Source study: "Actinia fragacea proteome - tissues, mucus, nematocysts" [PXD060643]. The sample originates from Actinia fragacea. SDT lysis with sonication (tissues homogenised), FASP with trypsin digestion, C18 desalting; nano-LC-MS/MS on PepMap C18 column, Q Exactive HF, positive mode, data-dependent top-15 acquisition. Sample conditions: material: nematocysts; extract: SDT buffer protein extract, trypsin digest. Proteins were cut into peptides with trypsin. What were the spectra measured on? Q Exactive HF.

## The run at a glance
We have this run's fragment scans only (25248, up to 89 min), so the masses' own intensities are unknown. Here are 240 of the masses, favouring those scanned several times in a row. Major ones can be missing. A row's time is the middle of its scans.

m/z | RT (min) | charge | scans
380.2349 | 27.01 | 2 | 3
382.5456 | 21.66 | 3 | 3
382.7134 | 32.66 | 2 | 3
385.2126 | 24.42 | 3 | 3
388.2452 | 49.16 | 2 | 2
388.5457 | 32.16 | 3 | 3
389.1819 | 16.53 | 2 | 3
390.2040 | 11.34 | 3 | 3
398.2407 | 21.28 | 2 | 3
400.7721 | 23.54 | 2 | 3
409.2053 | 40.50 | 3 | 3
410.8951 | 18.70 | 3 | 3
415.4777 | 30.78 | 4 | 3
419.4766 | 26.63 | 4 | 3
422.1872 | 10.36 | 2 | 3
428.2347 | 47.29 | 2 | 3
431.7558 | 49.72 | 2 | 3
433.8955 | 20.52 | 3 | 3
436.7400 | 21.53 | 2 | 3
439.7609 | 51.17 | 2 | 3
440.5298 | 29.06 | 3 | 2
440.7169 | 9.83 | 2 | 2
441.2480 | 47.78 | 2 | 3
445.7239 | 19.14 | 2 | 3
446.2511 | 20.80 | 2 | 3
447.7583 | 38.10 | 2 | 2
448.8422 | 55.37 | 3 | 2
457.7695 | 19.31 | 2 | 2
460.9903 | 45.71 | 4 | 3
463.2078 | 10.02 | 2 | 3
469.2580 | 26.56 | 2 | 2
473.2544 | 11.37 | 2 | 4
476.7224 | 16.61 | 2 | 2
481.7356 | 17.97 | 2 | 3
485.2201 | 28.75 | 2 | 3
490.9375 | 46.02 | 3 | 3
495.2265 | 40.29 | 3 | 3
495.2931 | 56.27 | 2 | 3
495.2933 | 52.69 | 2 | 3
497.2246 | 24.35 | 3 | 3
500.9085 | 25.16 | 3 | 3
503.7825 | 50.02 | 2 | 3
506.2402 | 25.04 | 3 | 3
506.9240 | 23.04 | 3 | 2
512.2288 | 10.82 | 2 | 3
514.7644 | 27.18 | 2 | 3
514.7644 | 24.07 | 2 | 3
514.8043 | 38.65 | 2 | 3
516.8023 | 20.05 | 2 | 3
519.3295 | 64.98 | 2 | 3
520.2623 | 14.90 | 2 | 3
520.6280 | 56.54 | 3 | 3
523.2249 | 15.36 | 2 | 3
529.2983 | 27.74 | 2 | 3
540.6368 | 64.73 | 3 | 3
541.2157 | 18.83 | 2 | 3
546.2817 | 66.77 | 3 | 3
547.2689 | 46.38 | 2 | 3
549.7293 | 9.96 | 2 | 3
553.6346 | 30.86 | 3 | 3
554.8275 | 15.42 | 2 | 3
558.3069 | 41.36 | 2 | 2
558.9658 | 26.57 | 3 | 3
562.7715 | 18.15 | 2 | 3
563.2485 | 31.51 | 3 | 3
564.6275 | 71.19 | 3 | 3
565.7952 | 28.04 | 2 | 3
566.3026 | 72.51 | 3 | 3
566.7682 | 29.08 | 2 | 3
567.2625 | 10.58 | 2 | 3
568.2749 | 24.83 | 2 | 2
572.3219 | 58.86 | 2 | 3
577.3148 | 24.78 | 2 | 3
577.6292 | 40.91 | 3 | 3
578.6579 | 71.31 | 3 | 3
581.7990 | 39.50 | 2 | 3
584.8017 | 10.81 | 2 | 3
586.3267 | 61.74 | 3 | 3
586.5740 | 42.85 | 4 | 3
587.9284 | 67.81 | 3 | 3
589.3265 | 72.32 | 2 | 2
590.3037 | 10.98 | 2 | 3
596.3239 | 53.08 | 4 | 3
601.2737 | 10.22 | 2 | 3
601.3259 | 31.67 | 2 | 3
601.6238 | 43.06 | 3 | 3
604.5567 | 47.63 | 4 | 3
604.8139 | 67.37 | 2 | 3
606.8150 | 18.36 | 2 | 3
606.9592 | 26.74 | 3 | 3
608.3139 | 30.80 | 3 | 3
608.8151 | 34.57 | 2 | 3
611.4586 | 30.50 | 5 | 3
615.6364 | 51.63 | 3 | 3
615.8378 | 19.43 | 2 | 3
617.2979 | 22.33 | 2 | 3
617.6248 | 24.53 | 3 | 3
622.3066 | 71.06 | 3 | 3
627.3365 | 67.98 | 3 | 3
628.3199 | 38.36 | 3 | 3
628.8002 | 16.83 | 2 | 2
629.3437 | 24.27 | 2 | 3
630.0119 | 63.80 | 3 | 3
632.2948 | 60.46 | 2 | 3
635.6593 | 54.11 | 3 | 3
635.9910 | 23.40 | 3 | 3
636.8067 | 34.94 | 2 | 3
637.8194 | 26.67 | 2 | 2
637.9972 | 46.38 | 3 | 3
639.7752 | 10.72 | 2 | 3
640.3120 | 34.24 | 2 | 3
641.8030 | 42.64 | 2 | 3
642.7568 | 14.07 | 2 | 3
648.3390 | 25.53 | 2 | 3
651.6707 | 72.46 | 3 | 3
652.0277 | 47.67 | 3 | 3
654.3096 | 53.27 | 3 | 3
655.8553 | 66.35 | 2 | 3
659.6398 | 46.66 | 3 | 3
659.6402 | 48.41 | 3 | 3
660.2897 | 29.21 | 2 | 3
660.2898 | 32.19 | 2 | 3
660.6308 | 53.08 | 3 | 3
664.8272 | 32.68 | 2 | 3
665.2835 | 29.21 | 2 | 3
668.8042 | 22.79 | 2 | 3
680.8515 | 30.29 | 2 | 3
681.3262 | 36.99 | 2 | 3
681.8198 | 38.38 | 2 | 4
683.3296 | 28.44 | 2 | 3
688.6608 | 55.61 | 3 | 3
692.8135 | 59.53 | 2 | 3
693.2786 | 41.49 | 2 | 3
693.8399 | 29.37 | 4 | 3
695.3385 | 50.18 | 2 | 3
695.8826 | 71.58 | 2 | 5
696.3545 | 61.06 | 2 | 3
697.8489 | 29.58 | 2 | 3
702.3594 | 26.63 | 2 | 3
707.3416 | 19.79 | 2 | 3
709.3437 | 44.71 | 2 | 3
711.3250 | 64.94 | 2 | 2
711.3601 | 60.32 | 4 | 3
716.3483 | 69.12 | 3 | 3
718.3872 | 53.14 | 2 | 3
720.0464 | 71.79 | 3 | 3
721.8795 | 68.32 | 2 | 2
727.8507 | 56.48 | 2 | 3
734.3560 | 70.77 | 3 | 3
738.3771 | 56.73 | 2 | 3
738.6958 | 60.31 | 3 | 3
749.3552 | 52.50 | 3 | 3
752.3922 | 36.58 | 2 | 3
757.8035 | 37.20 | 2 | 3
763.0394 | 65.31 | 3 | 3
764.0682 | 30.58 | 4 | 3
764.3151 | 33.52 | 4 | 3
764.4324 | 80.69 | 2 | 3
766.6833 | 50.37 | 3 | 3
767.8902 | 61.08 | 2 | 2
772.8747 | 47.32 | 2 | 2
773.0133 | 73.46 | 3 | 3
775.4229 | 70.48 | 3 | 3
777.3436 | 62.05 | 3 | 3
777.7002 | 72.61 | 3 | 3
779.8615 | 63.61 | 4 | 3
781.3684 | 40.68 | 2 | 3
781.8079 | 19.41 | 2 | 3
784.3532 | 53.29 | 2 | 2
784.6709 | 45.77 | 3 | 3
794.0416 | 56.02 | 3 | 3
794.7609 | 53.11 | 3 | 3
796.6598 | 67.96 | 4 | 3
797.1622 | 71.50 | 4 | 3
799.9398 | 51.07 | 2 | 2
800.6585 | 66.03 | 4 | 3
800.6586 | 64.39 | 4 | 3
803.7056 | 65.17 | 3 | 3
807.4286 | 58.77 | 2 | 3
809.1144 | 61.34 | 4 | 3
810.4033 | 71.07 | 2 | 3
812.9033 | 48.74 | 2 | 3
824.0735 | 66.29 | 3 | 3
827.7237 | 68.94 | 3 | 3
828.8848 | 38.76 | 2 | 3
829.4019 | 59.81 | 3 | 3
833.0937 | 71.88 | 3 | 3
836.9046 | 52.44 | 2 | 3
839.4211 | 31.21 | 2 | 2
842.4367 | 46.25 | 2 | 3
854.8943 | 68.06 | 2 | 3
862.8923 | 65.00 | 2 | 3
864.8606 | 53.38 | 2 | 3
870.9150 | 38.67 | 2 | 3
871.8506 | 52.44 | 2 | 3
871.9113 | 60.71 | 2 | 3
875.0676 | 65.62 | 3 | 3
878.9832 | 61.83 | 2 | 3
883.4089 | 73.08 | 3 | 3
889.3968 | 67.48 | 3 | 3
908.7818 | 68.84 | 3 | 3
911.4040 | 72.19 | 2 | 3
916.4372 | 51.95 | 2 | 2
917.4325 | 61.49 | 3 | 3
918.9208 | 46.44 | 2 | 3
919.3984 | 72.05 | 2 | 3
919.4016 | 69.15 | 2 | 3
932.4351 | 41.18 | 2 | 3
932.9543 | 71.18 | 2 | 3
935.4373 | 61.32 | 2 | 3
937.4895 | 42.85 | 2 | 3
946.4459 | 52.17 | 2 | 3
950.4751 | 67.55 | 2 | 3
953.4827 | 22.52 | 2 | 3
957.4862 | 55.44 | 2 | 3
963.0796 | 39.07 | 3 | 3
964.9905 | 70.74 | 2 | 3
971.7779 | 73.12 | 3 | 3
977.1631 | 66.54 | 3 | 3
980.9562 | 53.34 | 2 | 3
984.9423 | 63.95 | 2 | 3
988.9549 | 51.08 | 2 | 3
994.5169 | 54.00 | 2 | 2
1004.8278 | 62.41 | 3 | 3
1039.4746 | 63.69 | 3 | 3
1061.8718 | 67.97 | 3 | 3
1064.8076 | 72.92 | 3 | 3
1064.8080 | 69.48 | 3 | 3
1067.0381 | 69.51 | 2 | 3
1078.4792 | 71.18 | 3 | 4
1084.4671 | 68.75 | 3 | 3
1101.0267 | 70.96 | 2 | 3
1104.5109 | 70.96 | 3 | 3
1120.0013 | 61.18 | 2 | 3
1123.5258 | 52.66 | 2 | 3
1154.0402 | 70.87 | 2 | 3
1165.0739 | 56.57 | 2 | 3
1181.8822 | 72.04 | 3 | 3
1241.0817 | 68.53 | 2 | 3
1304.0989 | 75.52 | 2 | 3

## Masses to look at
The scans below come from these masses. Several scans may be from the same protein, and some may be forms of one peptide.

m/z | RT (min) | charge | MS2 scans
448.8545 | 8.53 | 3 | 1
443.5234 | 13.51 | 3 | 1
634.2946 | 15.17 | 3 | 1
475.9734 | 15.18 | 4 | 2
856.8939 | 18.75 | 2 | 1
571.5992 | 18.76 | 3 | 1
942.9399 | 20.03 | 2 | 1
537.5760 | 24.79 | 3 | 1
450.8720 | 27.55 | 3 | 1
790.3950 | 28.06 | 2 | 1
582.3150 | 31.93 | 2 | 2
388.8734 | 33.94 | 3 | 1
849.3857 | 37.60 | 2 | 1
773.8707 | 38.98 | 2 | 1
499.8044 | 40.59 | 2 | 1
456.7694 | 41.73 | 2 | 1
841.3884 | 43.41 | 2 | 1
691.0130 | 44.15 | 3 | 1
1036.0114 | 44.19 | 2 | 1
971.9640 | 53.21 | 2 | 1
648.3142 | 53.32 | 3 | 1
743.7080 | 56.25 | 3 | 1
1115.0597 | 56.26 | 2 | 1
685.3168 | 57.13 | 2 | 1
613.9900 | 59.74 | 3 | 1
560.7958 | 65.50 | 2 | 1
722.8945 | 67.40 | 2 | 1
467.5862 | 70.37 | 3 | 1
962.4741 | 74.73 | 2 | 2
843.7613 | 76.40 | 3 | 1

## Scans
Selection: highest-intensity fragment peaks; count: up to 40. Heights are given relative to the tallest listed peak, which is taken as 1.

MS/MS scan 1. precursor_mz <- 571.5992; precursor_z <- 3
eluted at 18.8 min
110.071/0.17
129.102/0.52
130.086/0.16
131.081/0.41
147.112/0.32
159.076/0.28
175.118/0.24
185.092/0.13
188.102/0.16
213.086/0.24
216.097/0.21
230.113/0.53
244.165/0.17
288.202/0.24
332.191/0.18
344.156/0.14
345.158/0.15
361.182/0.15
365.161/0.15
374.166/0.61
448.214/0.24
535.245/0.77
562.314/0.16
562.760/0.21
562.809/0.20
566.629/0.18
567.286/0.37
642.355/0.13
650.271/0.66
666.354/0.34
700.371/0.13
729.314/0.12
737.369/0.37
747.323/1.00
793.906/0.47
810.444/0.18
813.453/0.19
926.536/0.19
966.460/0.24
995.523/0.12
Match: SALSHAVANDPDSSGER
How sure: 0.99
Fragment assignments:
imm H	110.071
a2	131.081
b2	159.076
y1	175.118
int. DP-CO	185.092
int. DP	213.086
y4-NH3++	216.097
a3	244.165
y3-NH3	344.156
y3	361.182
y7-H2O++	365.161
y7++	374.166
y4	448.214
y5	535.245
b6	567.286
y6	650.271
b7	666.354
y7-H2O	729.314
y7	747.323
b10	966.460

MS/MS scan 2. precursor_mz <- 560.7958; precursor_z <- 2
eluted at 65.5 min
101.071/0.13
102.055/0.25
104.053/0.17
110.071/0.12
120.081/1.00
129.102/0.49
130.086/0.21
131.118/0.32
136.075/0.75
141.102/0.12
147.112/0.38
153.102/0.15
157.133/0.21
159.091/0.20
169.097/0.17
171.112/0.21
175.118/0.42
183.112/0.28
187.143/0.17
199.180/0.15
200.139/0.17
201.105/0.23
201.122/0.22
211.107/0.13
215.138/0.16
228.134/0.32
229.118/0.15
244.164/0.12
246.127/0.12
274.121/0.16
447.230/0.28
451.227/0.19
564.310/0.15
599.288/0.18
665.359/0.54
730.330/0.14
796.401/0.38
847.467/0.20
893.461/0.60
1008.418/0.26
Match: LNPMTLFER
How sure: 0.99
Fragment assignments:
imm E	102.055
imm M	104.053
imm F	120.081
y1	175.118
int. TL-CO	187.143
a2	200.139
b2-NH3	211.107
int. TL	215.138
b2	228.134
y7++	447.230
y3	451.227
y4	564.310
y5	665.359
y6	796.401

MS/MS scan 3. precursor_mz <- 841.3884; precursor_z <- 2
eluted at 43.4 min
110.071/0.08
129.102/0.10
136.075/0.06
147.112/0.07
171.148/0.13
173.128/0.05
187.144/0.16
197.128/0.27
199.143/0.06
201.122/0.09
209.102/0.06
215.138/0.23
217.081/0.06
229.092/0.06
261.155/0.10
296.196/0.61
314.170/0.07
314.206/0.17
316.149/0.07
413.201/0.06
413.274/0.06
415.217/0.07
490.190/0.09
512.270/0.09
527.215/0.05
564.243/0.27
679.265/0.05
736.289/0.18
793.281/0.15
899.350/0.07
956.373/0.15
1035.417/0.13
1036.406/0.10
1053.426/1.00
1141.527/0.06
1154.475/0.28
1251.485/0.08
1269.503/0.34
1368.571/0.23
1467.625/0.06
Match: LTVVDTPGYGDGMDNK
How sure: 0.99
Fragment assignments:
y1-H2O	129.102
imm Y	136.075
y1	147.112
int. VV-CO	171.148
int. TV-CO	173.128
a2	187.144
b2-H2O	197.128
int. VV	199.143
int. TV	201.122
b2	215.138
int. DT	217.081
y2	261.155
b3-H2O	296.196
int. VVD	314.170
b3	314.206
int. VDT	316.149
int. VDTP	413.201
b4	413.274
int. TVVD	415.217
y4-NH3	490.190
y10++	527.215
y5	564.243
y6	679.265
y7	736.289
y8	899.350
y9	956.373
y10-H2O	1035.417
y10-NH3	1036.406
y10	1053.426
y11	1154.475
y12-H2O	1251.485
y12	1269.503
y13	1368.571
y14	1467.625

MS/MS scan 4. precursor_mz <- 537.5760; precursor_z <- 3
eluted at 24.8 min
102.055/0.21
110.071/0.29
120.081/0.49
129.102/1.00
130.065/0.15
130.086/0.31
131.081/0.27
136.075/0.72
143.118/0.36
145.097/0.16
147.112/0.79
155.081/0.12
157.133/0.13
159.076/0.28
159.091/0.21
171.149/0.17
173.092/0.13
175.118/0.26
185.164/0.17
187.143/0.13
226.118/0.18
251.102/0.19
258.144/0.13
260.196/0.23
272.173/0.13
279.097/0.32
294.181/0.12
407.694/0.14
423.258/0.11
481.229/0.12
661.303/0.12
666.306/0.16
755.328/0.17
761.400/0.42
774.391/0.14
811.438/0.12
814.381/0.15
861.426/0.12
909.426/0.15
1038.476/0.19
Match: TGNNWEDKENFEK
How sure: 0.99
Fragment assignments:
imm E	102.055
imm F	120.081
y1-H2O	129.102
y1-NH3	130.086
a2	131.081
y1	147.112
b2	159.076
imm W	159.091
y2-H2O	258.144
y5	666.306
y12++	755.328
y7	909.426
y8	1038.476

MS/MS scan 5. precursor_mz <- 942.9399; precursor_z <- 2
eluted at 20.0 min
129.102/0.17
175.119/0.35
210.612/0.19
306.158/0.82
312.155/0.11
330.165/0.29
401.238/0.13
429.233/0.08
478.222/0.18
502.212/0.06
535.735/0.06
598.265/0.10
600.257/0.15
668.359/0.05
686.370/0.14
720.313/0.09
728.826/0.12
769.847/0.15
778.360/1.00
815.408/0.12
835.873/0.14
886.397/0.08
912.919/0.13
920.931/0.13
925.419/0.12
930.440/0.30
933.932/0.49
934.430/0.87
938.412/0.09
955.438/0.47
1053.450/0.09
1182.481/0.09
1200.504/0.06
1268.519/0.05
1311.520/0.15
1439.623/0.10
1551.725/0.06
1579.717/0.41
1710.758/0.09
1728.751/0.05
Match: ITDVKEEDSNRYEMR
How sure: 0.99
Fragment assignments:
y1	175.119
y2	306.158
b3-H2O	312.155
b3	330.165
a4	401.238
b4	429.233
y7++	478.222
int. KEED	502.212
y8++	535.735
y4	598.265
y9++	600.257
b6-H2O	668.359
b6	686.370
y11-NH3++	720.313
y11++	728.826
y12-NH3++	769.847
y12++	778.360
b7	815.408
y13++	835.873
y14++	886.397
b8	930.440
precursor-H2O++	933.932
precursor-NH3++	934.430
y7-NH3	938.412
y7	955.438
y9-NH3	1182.481
y10-NH3	1311.520
y11-NH3	1439.623
a13	1551.725
b13	1579.717
b14	1710.758

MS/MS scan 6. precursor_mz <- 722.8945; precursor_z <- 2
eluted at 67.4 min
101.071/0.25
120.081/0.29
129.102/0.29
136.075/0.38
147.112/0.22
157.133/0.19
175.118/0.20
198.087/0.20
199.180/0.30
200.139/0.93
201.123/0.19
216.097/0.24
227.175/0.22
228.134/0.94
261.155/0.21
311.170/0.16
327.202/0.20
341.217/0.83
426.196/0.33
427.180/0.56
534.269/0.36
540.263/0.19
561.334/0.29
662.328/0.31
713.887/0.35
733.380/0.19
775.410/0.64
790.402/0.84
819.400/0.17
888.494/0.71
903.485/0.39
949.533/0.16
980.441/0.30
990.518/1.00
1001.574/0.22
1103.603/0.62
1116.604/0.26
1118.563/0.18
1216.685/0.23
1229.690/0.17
Match: QSLDIILQC(+57.02)LNK
How sure: 0.99
Fragment assignments:
a1	101.071
y1-H2O	129.102
y1	147.112
b2-H2O	198.087
b2	216.097
y2	261.155
b3-H2O	311.170
b4-H2O	426.196
b4-NH3	427.180
y4	534.269
b5-NH3	540.263
y5	662.328
precursor-H2O++	713.887
y6	775.410
y7	888.494
y8	1001.574
y9	1116.604
y10	1229.690

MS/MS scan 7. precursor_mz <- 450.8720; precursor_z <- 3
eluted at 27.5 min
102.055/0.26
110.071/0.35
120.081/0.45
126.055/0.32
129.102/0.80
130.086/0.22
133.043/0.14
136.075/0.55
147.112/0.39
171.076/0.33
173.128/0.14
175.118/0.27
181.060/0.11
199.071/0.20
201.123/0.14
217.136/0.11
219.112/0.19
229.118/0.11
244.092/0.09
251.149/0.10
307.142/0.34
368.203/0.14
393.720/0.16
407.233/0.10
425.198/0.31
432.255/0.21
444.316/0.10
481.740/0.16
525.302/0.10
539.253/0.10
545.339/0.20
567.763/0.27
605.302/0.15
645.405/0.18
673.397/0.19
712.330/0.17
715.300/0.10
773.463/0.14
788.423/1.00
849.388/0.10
Match: ESGDLHEYIC(+57.02)K
How sure: 0.99
Fragment assignments:
a1	102.055
imm H	110.071
y1-H2O	129.102
y1-NH3	130.086
imm C(cam)	133.043
imm Y	136.075
y1	147.112
b2-H2O	199.071
y2	307.142
y6++	425.198
y7++	481.740
y8++	539.253
y9++	567.763
y5	712.330
y6	849.388

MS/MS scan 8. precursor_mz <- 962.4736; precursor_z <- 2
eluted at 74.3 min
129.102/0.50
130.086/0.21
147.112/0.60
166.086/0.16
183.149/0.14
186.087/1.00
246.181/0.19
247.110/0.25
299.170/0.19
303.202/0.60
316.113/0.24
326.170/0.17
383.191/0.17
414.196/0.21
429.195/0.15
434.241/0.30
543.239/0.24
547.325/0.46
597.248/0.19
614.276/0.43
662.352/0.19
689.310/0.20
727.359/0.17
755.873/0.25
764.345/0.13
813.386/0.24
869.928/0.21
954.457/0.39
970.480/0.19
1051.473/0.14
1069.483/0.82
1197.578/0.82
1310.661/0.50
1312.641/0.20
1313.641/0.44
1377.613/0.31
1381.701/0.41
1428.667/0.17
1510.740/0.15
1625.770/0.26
Match: no confident match

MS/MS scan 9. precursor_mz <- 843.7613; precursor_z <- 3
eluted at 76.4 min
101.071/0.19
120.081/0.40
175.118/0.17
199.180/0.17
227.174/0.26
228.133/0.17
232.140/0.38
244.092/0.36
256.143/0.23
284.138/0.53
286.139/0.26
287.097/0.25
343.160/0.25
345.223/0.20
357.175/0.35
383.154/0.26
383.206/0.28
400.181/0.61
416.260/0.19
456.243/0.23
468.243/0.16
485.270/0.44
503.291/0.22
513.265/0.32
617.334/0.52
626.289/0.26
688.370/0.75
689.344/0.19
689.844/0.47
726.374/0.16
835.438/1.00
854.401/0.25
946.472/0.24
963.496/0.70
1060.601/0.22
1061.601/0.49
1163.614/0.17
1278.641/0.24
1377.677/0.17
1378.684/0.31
Match: LNDGIPWVNELDSLQFANSAIGR
How sure: 0.99
Fragment assignments:
imm Q	101.071
imm F	120.081
y1	175.118
b2	228.133
y2	232.140
int. NE	244.092
int. PW-CO	256.143
int. PW	284.138
int. DGI	286.139
int. NDG	287.097
b3	343.160
y3	345.223
int. NEL	357.175
b4-NH3	383.154
int. PWV	383.206
b4	400.181
y4	416.260
int. VNEL	456.243
a5	485.270
y5	503.291
b5	513.265
y6	617.334
int. PWVNE	626.289
y7	688.370
y8	835.438
y9-NH3	946.472
y9	963.496
y11	1163.614
y12	1278.641

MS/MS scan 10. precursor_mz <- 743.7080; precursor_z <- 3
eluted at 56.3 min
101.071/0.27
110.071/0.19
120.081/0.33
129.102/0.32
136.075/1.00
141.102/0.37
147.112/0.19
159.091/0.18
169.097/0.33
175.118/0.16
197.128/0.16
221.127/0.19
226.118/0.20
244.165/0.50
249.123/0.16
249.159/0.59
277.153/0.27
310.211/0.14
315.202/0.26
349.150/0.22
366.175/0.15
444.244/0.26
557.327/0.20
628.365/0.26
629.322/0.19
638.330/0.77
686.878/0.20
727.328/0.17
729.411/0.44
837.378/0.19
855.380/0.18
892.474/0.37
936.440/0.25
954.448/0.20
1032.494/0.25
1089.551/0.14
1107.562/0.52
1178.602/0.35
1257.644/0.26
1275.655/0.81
Match: LYTEGYQVPAGGTYTAIEAPK
How sure: 0.99
Fragment assignments:
imm Q	101.071
y1-H2O	129.102
imm Y	136.075
int. PA-CO	141.102
y1	147.112
int. PA	169.097
int. VP	197.128
int. PAG	226.118
y2	244.165
a2	249.159
b2	277.153
y3	315.202
int. GYQ	349.150
y4	444.244
y5	557.327
y6	628.365
y13-H2O++	629.322
y13++	638.330
b6	727.328
y7	729.411
b7-H2O	837.378
b7	855.380
y8	892.474
b8-H2O	936.440
b8	954.448
y11-H2O	1089.551
y11	1107.562
y12	1178.602
y13-H2O	1257.644
y13	1275.655

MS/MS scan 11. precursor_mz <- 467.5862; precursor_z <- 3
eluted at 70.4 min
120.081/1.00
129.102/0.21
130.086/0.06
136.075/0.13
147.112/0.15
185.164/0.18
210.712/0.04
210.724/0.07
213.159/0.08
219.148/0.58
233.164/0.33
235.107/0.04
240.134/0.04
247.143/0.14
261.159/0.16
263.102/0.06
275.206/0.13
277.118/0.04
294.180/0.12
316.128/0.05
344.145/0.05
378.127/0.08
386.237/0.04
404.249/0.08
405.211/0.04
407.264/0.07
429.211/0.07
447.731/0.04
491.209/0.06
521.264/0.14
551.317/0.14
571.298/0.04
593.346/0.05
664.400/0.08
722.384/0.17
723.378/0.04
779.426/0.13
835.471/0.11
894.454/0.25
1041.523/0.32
Match: IFVFDDLFEKK
How sure: 0.99
Fragment assignments:
imm F	120.081
y1-H2O	129.102
y1-NH3	130.086
y1	147.112
int. FV-CO	219.148
a2	233.164
int. FD-CO	235.107
int. FV	247.143
b2	261.159
int. FD	263.102
y2	275.206
int. FE	277.118
int. DDL	344.145
int. FDD	378.127
y3-H2O	386.237
y3	404.249
int. FEK	405.211
y7++	447.731
int. FDDL	491.209
y8++	521.264
y4	551.317
y5	664.400
y6	779.426
y7	894.454
y8	1041.523
Apparently also in the isolation window: VLEWIFK [z=2] - b2 213.159, y2 294.180, y3 407.264, y4 593.346, y5 722.384, y6 835.471

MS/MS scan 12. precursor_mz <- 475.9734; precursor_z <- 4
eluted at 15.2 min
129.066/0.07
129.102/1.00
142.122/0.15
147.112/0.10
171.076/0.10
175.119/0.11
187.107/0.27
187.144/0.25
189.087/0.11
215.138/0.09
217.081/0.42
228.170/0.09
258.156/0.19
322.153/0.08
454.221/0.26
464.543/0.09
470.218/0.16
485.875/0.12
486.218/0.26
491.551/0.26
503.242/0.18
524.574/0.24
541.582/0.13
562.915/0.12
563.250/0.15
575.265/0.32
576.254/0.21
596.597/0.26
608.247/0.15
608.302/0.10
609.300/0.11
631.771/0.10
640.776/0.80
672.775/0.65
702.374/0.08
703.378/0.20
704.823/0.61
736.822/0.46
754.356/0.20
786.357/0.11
Relative to scan 5, this peptide measures about 16.00 Da heavier. Shared peaks include that scan's y1. Shifted by that mass, divided by the ion's charge: that scan's y2 to 322.153, y7++ to 486.218, y11++ to 736.822, y12++ to 786.357.
Match: ITDVKEEDSNRYEM(+15.99)R
How sure: 0.99
Fragment assignments:
y1	175.119
a2	187.144
b2	215.138
y2-CH4SO	258.156
y2	322.153
y7-CH4SO++	454.221
y7++	486.218
y11+++	491.551
y12+++	524.574
y13+++	562.915
y13+++ M+1	563.250
b14+++	576.254
y14+++	596.597
y10-CH4SO++	640.776
y10++	672.775
y11-CH4SO++	704.823
y11++	736.822
y12-CH4SO++	754.356
y12++	786.357

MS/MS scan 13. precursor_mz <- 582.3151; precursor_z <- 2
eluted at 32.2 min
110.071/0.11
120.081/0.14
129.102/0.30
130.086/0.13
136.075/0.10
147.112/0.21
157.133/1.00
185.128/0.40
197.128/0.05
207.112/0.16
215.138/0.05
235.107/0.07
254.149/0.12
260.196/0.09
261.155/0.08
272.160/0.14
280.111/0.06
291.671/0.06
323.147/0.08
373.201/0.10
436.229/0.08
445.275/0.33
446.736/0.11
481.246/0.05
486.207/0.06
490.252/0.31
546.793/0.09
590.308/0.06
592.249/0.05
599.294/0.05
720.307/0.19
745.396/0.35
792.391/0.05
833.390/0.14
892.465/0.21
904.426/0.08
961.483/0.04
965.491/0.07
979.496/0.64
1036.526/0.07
Match: ALSFYHGQIK
How sure: 0.99
Fragment assignments:
imm H	110.071
imm F	120.081
y1-H2O	129.102
y1-NH3	130.086
imm Y	136.075
y1	147.112
a2	157.133
b2	185.128
int. SF-CO	207.112
int. SF	235.107
b3-H2O	254.149
y2	260.196
b3	272.160
y5++	291.671
int. HGQ	323.147
y6++	373.201
int. HGQI	436.229
y4	445.275
y7++	446.736
y8-H2O++	481.246
int. YHGQ	486.207
y8++	490.252
y9++	546.793
y6	745.396
y7	892.465
b8	904.426
y8-H2O	961.483
y8	979.496

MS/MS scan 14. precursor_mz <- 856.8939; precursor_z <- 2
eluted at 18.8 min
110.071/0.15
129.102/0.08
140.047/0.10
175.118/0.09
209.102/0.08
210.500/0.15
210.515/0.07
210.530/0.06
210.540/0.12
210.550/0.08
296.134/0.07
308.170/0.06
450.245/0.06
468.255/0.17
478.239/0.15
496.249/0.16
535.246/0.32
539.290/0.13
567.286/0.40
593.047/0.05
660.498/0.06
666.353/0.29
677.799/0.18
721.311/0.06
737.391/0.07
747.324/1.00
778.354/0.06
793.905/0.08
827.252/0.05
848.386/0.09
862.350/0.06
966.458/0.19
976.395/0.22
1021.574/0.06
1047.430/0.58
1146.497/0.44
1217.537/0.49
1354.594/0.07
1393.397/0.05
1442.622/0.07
Same neutral mass as scan 1, in a different charge state and at about the same time. The peaks in common include that scan's b6, b7, b10, y1, y5 and y7.
Match: SALSHAVANDPDSSGER
How sure: 0.99
Fragment assignments:
imm H	110.071
y1	175.118
int. HA	209.102
int. SHA	296.134
int. HAV	308.170
a5	468.255
b5-H2O	478.239
b5	496.249
y5	535.246
a6	539.290
b6	567.286
b7	666.353
y13++	677.799
y14++	721.311
b8	737.391
y7	747.324
precursor-NH3++	848.386
y8	862.350
b10	966.458
y9	976.395
y10	1047.430
y11	1146.497
y12	1217.537
y13	1354.594

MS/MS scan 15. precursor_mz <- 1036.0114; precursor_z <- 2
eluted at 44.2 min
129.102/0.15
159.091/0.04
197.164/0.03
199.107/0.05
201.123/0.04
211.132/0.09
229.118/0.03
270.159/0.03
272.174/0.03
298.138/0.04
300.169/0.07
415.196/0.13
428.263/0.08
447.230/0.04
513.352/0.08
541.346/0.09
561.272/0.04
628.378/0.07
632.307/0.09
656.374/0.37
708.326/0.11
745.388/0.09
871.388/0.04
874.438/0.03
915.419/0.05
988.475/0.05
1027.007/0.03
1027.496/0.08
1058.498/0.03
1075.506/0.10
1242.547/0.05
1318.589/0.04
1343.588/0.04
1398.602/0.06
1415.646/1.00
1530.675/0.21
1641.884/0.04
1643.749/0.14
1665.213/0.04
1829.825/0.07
Match: KIWLDPNESNEIANANSR
How sure: 0.99
Fragment assignments:
imm W	159.091
int. LD-CO	201.123
int. LD	229.118
int. IW-CO	272.174
int. IW	300.169
int. WLD	415.196
b3	428.263
y4	447.230
a4	513.352
b4	541.346
y5	561.272
a5	628.378
y6	632.307
b5	656.374
y13++	708.326
y7	745.388
y8	874.438
y16++	915.419
y9	988.475
precursor-H2O++	1027.007
precursor-NH3++	1027.496
y10	1075.506
y12	1318.589
y13	1415.646
y14	1530.675
y15	1643.749
y16	1829.825

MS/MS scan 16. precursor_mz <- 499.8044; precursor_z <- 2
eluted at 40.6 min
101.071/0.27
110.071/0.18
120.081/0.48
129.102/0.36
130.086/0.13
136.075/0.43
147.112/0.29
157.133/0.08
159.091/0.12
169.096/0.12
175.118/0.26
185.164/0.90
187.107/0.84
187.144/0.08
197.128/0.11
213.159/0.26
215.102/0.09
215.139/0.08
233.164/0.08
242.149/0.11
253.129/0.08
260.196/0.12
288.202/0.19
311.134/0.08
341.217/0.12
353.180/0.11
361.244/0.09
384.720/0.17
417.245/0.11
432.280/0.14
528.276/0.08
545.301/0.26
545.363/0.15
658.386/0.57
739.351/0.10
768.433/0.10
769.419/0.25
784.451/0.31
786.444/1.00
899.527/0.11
Match: VIQLQELR
How sure: 0.99
Fragment assignments:
imm Q	101.071
y1	175.118
a2	185.164
b2	213.159
int. IQ	242.149
y2	288.202
b3	341.217
y6-H2O++	384.720
y3	417.245
y4-NH3	528.276
y4	545.301
y5	658.386
y6-H2O	768.433
y6-NH3	769.419
y6	786.444
y7	899.527

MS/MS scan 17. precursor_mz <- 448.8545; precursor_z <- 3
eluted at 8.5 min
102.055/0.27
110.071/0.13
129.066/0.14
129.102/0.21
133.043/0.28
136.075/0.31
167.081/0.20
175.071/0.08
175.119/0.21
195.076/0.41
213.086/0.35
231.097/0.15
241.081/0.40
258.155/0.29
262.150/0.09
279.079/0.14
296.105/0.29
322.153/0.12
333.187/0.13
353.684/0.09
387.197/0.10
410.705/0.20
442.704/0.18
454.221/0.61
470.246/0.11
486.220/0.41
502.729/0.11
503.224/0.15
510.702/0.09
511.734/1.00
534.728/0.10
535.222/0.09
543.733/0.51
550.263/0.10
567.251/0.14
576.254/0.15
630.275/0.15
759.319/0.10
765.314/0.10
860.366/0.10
Compared with scan 12, the neutral mass is about 556.32 Da lighter. The peaks in common include that scan's y1, y2 and y7++.
Match: EEDSNRYEM(+15.99)R
How sure: 0.99
Fragment assignments:
a1	102.055
imm Y	136.075
y1	175.119
a2	231.097
b2-H2O	241.081
y2-CH4SO	258.155
y2	322.153
y3-CH4SO	387.197
y6-CH4SO++	410.705
y6++	442.704
y7-CH4SO++	454.221
y7++	486.220
y8-CH4SO++	511.734
y8-H2O++	534.728
y8-NH3++	535.222
y8++	543.733
y4-CH4SO	550.263
Apparently also in the isolation window: C(+57.02)YC(+57.02)TEC(+57.02)HASR [z=3] - y2 262.150, y3 333.187, y4 470.246, y5 630.275, y6 759.319, y7 860.366

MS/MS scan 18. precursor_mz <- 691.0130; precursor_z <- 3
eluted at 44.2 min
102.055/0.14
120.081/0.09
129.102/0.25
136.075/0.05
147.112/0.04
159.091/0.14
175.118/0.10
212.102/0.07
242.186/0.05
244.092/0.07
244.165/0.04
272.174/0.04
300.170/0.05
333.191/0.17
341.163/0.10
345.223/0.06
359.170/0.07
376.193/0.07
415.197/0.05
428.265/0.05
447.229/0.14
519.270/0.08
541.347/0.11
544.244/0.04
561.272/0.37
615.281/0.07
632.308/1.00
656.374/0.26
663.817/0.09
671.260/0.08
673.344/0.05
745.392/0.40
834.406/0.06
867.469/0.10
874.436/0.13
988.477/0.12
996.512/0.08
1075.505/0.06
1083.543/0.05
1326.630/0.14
The same neutral mass as scan 15, in a different charge state and at about the same time. Shared peaks include scan 15's b5, y4, y5, y6, y7, y8, y9 and y10.
Match: KIWLDPNESNEIANANSR
How sure: 0.99
Fragment assignments:
imm E	102.055
imm W	159.091
y1	175.118
int. PN	212.102
b2	242.186
int. NE	244.092
int. IW-CO	272.174
int. IW	300.170
y3-NH3	359.170
y3	376.193
int. WLD	415.197
b3	428.265
y4	447.229
b4	541.347
y5-NH3	544.244
y5	561.272
y6-NH3	615.281
y6	632.308
b5	656.374
b11++	663.817
int. PNESNE	671.260
y7	745.392
b7	867.469
y8	874.436
y9	988.477
b8	996.512
y10	1075.505
b9	1083.543
b11	1326.630

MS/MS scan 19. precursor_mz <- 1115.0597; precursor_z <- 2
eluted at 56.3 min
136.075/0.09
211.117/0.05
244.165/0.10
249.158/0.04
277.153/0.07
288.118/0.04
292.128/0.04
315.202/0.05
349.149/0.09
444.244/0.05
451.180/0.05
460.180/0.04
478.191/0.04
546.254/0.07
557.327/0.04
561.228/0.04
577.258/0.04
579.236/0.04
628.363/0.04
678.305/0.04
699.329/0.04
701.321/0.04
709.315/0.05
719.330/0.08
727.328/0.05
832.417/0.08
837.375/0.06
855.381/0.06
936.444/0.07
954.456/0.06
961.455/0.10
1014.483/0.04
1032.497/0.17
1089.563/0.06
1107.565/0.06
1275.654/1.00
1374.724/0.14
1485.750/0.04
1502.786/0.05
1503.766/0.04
Same neutral mass as scan 10, in a different charge state and at about the same time. Recurring here: scan 10's b8, y2, y3, y4, y5, y6, y11 and y13.
Match: LYTEGYQVPAGGTYTAIEAPK
How sure: 0.99
Fragment assignments:
imm Y	136.075
y2	244.165
a2	249.158
b2	277.153
int. TEG	288.118
int. YQ	292.128
y3	315.202
int. GYQ	349.149
y4	444.244
int. YTEG	451.180
int. EGYQ	478.191
b5-H2O	546.254
y5	557.327
y6	628.363
a6	699.329
b6-H2O	709.315
b6	727.328
b7-H2O	837.375
b7	855.381
b8-H2O	936.444
b8	954.456
y11-H2O	1089.563
y11	1107.565
y13	1275.654
y14	1374.724
y15-NH3	1485.750
y15	1502.786

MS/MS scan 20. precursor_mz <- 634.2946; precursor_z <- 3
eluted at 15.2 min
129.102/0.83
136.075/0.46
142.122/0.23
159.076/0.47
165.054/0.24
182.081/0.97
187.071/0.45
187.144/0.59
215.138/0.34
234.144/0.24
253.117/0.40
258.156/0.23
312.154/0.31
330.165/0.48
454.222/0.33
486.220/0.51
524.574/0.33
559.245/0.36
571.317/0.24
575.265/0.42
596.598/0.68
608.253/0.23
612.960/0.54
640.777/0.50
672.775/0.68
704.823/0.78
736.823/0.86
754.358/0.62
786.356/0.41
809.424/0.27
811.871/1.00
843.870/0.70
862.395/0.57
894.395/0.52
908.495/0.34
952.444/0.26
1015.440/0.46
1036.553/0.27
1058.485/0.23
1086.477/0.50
Same neutral mass as scan 12, at another charge and at about the same time. Recurring here: that scan's b2, y7++, y10++, y11++, y12++, y12+++ and y14+++.
Match: ITDVKEEDSNRYEM(+15.99)R
How sure: 0.99
Fragment assignments:
imm Y	136.075
a2	187.144
b2	215.138
y2-CH4SO	258.156
b3-H2O	312.154
b3	330.165
y7-CH4SO++	454.222
y7++	486.220
y12+++	524.574
y14+++	596.598
y9++	608.253
precursor-CH4SO+++	612.960
y10-CH4SO++	640.777
y10++	672.775
y11-CH4SO++	704.823
y11++	736.823
y12-CH4SO++	754.358
y12++	786.356
y13-CH4SO++	811.871
y13++	843.870
y14-CH4SO++	862.395
y14++	894.395

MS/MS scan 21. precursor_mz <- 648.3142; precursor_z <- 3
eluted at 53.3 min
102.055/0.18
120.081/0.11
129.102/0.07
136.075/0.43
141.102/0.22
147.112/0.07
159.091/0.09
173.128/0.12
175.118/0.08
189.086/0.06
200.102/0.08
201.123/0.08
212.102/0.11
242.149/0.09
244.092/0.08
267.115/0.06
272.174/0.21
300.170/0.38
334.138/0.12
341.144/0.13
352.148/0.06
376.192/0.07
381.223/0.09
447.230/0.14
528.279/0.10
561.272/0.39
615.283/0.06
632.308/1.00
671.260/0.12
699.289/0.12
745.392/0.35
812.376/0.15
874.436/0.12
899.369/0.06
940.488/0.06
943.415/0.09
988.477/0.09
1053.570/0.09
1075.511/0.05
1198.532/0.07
Compared with scan 15, the neutral mass is about 128.09 Da lighter. Recurring here: that scan's y4, y5, y6, y7, y8, y9 and y10. Moved by the same mass: that scan's b3 to 300.170 (b2 here), b5 to 528.279 (b4 here).
Match: IWLDPNESNEIANANSR
How sure: 0.99
Fragment assignments:
imm E	102.055
imm W	159.091
y1	175.118
int. PN	212.102
int. NE	244.092
a2	272.174
b2	300.170
int. PNE	341.144
y3	376.192
y4	447.230
b4	528.279
y5	561.272
y6-NH3	615.283
y6	632.308
int. PNESNE	671.260
y7	745.392
y8	874.436
y9	988.477
y10	1075.511
b10	1198.532

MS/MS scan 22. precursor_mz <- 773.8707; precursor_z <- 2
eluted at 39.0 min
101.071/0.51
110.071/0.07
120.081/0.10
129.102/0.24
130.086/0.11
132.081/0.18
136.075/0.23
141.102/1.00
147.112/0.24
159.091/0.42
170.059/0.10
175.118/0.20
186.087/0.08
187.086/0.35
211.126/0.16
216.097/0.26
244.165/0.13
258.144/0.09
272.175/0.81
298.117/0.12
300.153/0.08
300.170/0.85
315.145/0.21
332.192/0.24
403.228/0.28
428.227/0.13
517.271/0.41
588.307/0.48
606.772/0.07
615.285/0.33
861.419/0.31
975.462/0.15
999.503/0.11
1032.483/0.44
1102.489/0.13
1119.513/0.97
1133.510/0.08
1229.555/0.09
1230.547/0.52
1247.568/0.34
Match: LWQSGNSWANAGQK
How sure: 0.99
Fragment assignments:
imm Q	101.071
y1-H2O	129.102
y1-NH3	130.086
y1	147.112
imm W	159.091
int. AN	186.087
int. QS	216.097
y2-NH3	258.144
a2	272.175
b2	300.170
int. WQ	315.145
y3	332.192
y4	403.228
b3	428.227
y5	517.271
y6	588.307
y12-H2O++	615.285
y8	861.419
y9	975.462
y10	1032.483
y11-NH3	1102.489
y11	1119.513
y12-H2O	1229.555
y12-NH3	1230.547
y12	1247.568

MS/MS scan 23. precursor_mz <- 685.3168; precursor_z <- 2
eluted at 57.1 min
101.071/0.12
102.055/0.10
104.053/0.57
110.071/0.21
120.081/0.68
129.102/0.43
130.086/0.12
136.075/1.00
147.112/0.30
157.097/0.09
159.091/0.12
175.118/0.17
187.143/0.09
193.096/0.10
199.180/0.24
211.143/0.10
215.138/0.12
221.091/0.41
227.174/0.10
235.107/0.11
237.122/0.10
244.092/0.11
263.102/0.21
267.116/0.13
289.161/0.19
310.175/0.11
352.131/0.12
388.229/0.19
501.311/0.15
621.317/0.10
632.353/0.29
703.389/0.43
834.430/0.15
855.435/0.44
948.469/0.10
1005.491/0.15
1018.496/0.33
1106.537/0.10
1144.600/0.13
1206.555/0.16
Match: YGMYGLNNFYK
How sure: 0.99
Fragment assignments:
imm M	104.053
imm F	120.081
y1-H2O	129.102
y1-NH3	130.086
imm Y	136.075
y1	147.112
a2	193.096
b2	221.091
y2	310.175
b3	352.131
y7	855.435
y8	1018.496
y10	1206.555
Apparently also in the isolation window: FDTGNMAMIVGGR [z=2] - y1 175.118, b2 263.102, y3 289.161, y4 388.229, y5 501.311, y6 632.353, y7 703.389, y8 834.430, y9 948.469, y10 1005.491, y11 1106.537

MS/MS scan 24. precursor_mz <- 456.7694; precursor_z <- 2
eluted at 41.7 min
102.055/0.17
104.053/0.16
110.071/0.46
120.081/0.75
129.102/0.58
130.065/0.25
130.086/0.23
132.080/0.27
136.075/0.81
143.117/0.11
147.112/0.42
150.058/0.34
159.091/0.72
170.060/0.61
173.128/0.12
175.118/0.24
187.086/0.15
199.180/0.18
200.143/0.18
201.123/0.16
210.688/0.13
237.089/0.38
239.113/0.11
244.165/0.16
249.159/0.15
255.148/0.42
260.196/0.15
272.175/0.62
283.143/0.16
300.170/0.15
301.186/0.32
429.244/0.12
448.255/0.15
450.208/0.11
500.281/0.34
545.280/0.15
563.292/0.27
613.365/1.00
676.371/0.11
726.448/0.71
Match: WLLAQGPK
How sure: 0.99
Fragment assignments:
y1-H2O	129.102
y1-NH3	130.086
y1	147.112
imm W	159.091
y2	244.165
a2	272.175
b2	300.170
y3	301.186
y4	429.244
precursor-NH3++	448.255
y5	500.281
y6	613.365
y7	726.448

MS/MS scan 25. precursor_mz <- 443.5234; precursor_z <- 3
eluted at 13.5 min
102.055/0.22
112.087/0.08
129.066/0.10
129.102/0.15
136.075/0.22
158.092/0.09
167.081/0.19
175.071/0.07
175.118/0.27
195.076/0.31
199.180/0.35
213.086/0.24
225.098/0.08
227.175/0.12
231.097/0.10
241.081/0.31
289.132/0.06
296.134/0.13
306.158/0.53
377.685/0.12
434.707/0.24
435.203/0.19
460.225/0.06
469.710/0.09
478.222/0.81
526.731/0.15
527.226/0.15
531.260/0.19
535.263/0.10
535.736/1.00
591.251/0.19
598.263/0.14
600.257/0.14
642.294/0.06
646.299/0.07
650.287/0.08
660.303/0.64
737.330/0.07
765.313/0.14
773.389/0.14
Compared with scan 17, this peptide measures about 15.99 Da lighter. Shared peaks include scan 17's y1. Shifted by that mass, divided by the ion's charge: that scan's y2 to 306.158, y6++ to 434.707, y7++ to 478.222, y8++ to 535.736.
Match: EEDSNRYEMR
How sure: 0.99
Fragment assignments:
a1	102.055
imm R-NH3	112.087
imm Y	136.075
y1-NH3	158.092
y1	175.118
a2	231.097
b2-H2O	241.081
y2-NH3	289.132
y2	306.158
y5++	377.685
y6++	434.707
y3	435.203
y7-NH3++	469.710
y7++	478.222
y8-H2O++	526.731
y8-NH3++	527.226
y8++	535.736
y9-H2O++	591.251
y4	598.263
y9++	600.257

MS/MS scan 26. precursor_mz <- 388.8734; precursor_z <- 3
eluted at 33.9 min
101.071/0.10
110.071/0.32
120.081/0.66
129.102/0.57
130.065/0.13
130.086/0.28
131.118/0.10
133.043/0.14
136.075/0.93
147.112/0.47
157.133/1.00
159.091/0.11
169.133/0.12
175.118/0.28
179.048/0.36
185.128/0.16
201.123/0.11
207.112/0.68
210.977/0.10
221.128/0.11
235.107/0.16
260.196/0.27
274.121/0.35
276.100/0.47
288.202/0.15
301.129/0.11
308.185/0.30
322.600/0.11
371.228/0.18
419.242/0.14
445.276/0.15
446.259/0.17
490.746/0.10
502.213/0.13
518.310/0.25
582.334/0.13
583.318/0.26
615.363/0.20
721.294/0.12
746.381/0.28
Relative to scan 13, the neutral mass is about 0.98 Da heavier. Shared peaks include scan 13's b2, y1 and y2. Shifted by that mass, divided by the ion's charge: that scan's y4 to 446.259, y6 to 746.381, y8++ to 490.746.
Match: ALSFYHGQ(+0.98)IK
How sure: 0.90
Fragment assignments:
imm H	110.071
imm F	120.081
y1-H2O	129.102
y1-NH3	130.086
imm Y	136.075
y1	147.112
a2	157.133
b2	185.128
int. LS	201.123
int. SF-CO	207.112
int. SF	235.107
y2	260.196
int. YH	301.129
y3-H2O	371.228
y4	446.259
y8++	490.746
y5	583.318
y6	746.381

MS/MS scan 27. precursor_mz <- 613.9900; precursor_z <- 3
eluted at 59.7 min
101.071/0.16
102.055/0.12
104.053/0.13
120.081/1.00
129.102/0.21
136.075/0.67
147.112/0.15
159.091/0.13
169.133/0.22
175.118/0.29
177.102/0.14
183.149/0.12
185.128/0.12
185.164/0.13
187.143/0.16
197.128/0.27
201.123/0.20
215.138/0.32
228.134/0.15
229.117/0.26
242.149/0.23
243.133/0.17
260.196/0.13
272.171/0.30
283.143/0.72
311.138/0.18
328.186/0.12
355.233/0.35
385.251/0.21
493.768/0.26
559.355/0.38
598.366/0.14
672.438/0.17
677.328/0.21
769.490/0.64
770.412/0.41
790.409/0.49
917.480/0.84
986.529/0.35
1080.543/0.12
Match: LDVQDNNGNTPLSLAIR
How sure: 0.90
Fragment assignments:
imm Q	101.071
y1	175.118
a2	201.123
b2	229.117
b3	328.186
y7++	385.251
y5	559.355
y6	672.438
y7	769.490

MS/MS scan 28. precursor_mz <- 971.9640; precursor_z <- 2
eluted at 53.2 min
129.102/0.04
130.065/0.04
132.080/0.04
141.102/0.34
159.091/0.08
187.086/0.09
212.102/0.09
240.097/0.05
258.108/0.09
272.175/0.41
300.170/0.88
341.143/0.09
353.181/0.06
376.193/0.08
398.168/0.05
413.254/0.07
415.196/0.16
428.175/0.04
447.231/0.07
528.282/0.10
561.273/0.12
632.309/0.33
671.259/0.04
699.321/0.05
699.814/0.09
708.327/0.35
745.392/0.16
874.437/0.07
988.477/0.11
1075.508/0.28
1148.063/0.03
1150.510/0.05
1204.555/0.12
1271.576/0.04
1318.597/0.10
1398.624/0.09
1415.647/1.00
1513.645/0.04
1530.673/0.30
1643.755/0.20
Same neutral mass as scan 21, in a different charge state and at about the same time. Shared peaks include scan 21's y3, y4, y5, y6, y7, y8, y9 and y10.
Match: IWLDPNESNEIANANSR
How sure: 0.99
Fragment assignments:
imm W	159.091
int. PN	212.102
a2	272.175
b2	300.170
int. PNE	341.143
y3	376.193
b3	413.254
int. WLD	415.196
int. PNES	428.175
y4	447.231
b4	528.282
y5	561.273
y6	632.309
int. PNESNE	671.259
y13-H2O++	699.321
y13-NH3++	699.814
y13++	708.327
y7	745.392
y8	874.437
y9	988.477
y10	1075.508
y11	1204.555
y12	1318.597
y13-NH3	1398.624
y13	1415.647
y14-NH3	1513.645
y14	1530.673
y15	1643.755

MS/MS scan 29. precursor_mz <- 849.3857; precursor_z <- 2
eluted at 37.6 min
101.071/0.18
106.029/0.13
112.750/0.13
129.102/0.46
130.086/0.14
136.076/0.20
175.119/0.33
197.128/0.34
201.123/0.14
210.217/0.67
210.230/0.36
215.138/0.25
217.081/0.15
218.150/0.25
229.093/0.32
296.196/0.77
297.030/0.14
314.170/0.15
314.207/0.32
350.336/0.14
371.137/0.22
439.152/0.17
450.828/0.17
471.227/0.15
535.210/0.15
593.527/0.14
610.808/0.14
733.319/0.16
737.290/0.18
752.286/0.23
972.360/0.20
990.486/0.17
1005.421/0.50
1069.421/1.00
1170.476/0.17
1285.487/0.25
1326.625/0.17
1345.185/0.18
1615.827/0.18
Relative to scan 3, this peptide measures about 15.99 Da heavier. Recurring here: that scan's b2 and b3. Moved by the same mass, divided by the ion's charge: scan 3's y7 to 752.286, y9 to 972.360, y10 to 1069.421, y10++ to 535.210, y11 to 1170.476.
Match: LTVVDTPGYGDGM(+15.99)DNK
How sure: 0.90
Fragment assignments:
y1-H2O	129.102
y1-NH3	130.086
imm Y	136.076
b2-H2O	197.128
int. TV	201.123
b2	215.138
int. DT	217.081
b3-H2O	296.196
int. VVD	314.170
b3	314.207
y10++	535.210
y14-H2O++	733.319
y7	752.286
y9	972.360
y10-CH4SO	1005.421
y10	1069.421
y11	1170.476
y12	1285.487

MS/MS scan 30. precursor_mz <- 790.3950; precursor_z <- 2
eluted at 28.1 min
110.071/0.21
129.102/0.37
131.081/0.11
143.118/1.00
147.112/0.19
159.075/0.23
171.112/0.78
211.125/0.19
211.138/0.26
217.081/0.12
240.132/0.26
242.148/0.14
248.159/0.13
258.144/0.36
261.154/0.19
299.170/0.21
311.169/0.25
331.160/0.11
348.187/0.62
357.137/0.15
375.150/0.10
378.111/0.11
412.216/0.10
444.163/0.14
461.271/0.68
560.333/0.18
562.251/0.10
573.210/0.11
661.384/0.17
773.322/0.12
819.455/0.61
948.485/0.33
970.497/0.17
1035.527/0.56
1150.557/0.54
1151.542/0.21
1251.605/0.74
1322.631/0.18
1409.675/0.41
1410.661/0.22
Match: no reliable match

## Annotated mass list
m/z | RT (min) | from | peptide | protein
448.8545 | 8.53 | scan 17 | EEDSNRYEM(+15.99)R | Uncharacterized protein LOC116286621 (A0A6P8GZW3)
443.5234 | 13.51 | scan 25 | EEDSNRYEMR | Uncharacterized protein LOC116286621 (A0A6P8GZW3)
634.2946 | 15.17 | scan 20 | ITDVKEEDSNRYEM(+15.99)R | Uncharacterized protein LOC116286621 (A0A6P8GZW3)
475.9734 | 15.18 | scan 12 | ITDVKEEDSNRYEM(+15.99)R | Uncharacterized protein LOC116286621 (A0A6P8GZW3)
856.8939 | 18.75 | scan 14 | SALSHAVANDPDSSGER | Poly [ADP-ribose] polymerase (A0A6P8IH89)
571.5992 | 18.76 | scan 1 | SALSHAVANDPDSSGER | Poly [ADP-ribose] polymerase (A0A6P8IH89)
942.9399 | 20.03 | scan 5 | ITDVKEEDSNRYEMR | Uncharacterized protein LOC116286621 (A0A6P8GZW3)
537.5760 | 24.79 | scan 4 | TGNNWEDKENFEK | Poly [ADP-ribose] polymerase (A0A6P8IH89)
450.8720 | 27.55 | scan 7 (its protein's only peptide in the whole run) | ESGDLHEYIC(+57.02)K | Marginal zone B- and B1-cell-specific protein-like (A0A6P8HKK5) (rests on one peptide)
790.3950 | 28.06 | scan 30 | unassigned | -
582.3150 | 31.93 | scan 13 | ALSFYHGQIK | Uncharacterized protein LOC116286621 (A0A6P8GZW3)
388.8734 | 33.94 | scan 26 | ALSFYHGQ(+0.98)IK | Uncharacterized protein LOC116286621 (A0A6P8GZW3)
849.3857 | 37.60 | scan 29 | LTVVDTPGYGDGM(+15.99)DNK | Septin (A0A6P8HII8)
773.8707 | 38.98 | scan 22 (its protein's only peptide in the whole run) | LWQSGNSWANAGQK | Zinc finger CCHC domain-containing protein 24-like (A0A6P8H238) (rests on one peptide)
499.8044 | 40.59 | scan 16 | VIQLQELR | Malignant fibrous histiocytoma-amplified sequence 1 homolog isoform X1 (A0A6P8HLQ8)
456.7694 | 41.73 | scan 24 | WLLAQGPK | Malignant fibrous histiocytoma-amplified sequence 1 homolog isoform X1 (A0A6P8HLQ8)
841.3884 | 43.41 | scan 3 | LTVVDTPGYGDGMDNK | Septin (A0A6P8HII8)
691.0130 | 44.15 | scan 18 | KIWLDPNESNEIANANSR | Ribosomal protein L19 (A0A6P8HJW1)
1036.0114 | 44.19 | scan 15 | KIWLDPNESNEIANANSR | Ribosomal protein L19 (A0A6P8HJW1)
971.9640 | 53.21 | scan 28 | IWLDPNESNEIANANSR | Ribosomal protein L19 (A0A6P8HJW1)
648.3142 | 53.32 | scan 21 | IWLDPNESNEIANANSR | Ribosomal protein L19 (A0A6P8HJW1)
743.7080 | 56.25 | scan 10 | LYTEGYQVPAGGTYTAIEAPK | Complex I-49kD (A0A6P8IPW9)
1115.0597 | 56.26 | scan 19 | LYTEGYQVPAGGTYTAIEAPK | Complex I-49kD (A0A6P8IPW9)
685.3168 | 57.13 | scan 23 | YGMYGLNNFYK | Poly [ADP-ribose] polymerase (A0A6P8IH89)
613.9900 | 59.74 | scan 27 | LDVQDNNGNTPLSLAIR | Poly [ADP-ribose] polymerase (A0A6P8IH89)
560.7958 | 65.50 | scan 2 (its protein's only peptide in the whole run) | LNPMTLFER | Probable serine/threonine-protein kinase DDB_G0272282 (A0A6P8HQW6) (rests on one peptide)
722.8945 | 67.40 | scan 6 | QSLDIILQC(+57.02)LNK | Complex I-49kD (A0A6P8IPW9)
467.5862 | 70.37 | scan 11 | IFVFDDLFEKK | Uncharacterized protein LOC116291411 (A0A6P8HFA3)
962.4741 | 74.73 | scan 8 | unassigned | -
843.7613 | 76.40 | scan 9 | LNDGIPWVNELDSLQFANSAIGR | Uncharacterized protein LOC116291411 (A0A6P8HFA3)

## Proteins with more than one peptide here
- Scans 1, 4, 14, 23 and 27: 4 peptides of Poly [ADP-ribose] polymerase (LOC116301314, A0A6P8IH89, Actinia tenebrosa). These scans cover residues 270-286, 423-439, 920-930 and 980-992 of its 1405 residues.
- Scans 5, 12, 13, 17, 20, 25 and 26: 3 peptides of Uncharacterized protein LOC116286621 (LOC116286621, A0A6P8GZW3, Actinia tenebrosa). These scans cover residues 110-124 and 160-169 of its 279 residues.
- Scans 6, 10 and 19: 2 peptides of Complex I-49kD (LOC116303509, A0A6P8IPW9, Actinia tenebrosa). These scans cover residues 344-355 and 389-409 of its 468 residues.
- Scans 9 and 11: 2 peptides of Uncharacterized protein LOC116291411 (LOC116291411, A0A6P8HFA3, Actinia tenebrosa). These scans cover residues 111-133 and 303-313 of its 628 residues.
- Scans 15, 18, 21 and 28: 2 peptides of Ribosomal protein L19 (LOC116290129, A0A6P8HJW1, Actinia tenebrosa). These scans cover residues 21-38 of its 197 residues.
- Scans 16 and 24: 2 peptides of Malignant fibrous histiocytoma-amplified sequence 1 homolog isoform X1 (LOC116293401, A0A6P8HLQ8, Actinia tenebrosa). These scans cover residues 250-257 and 914-921 of its 1047 residues.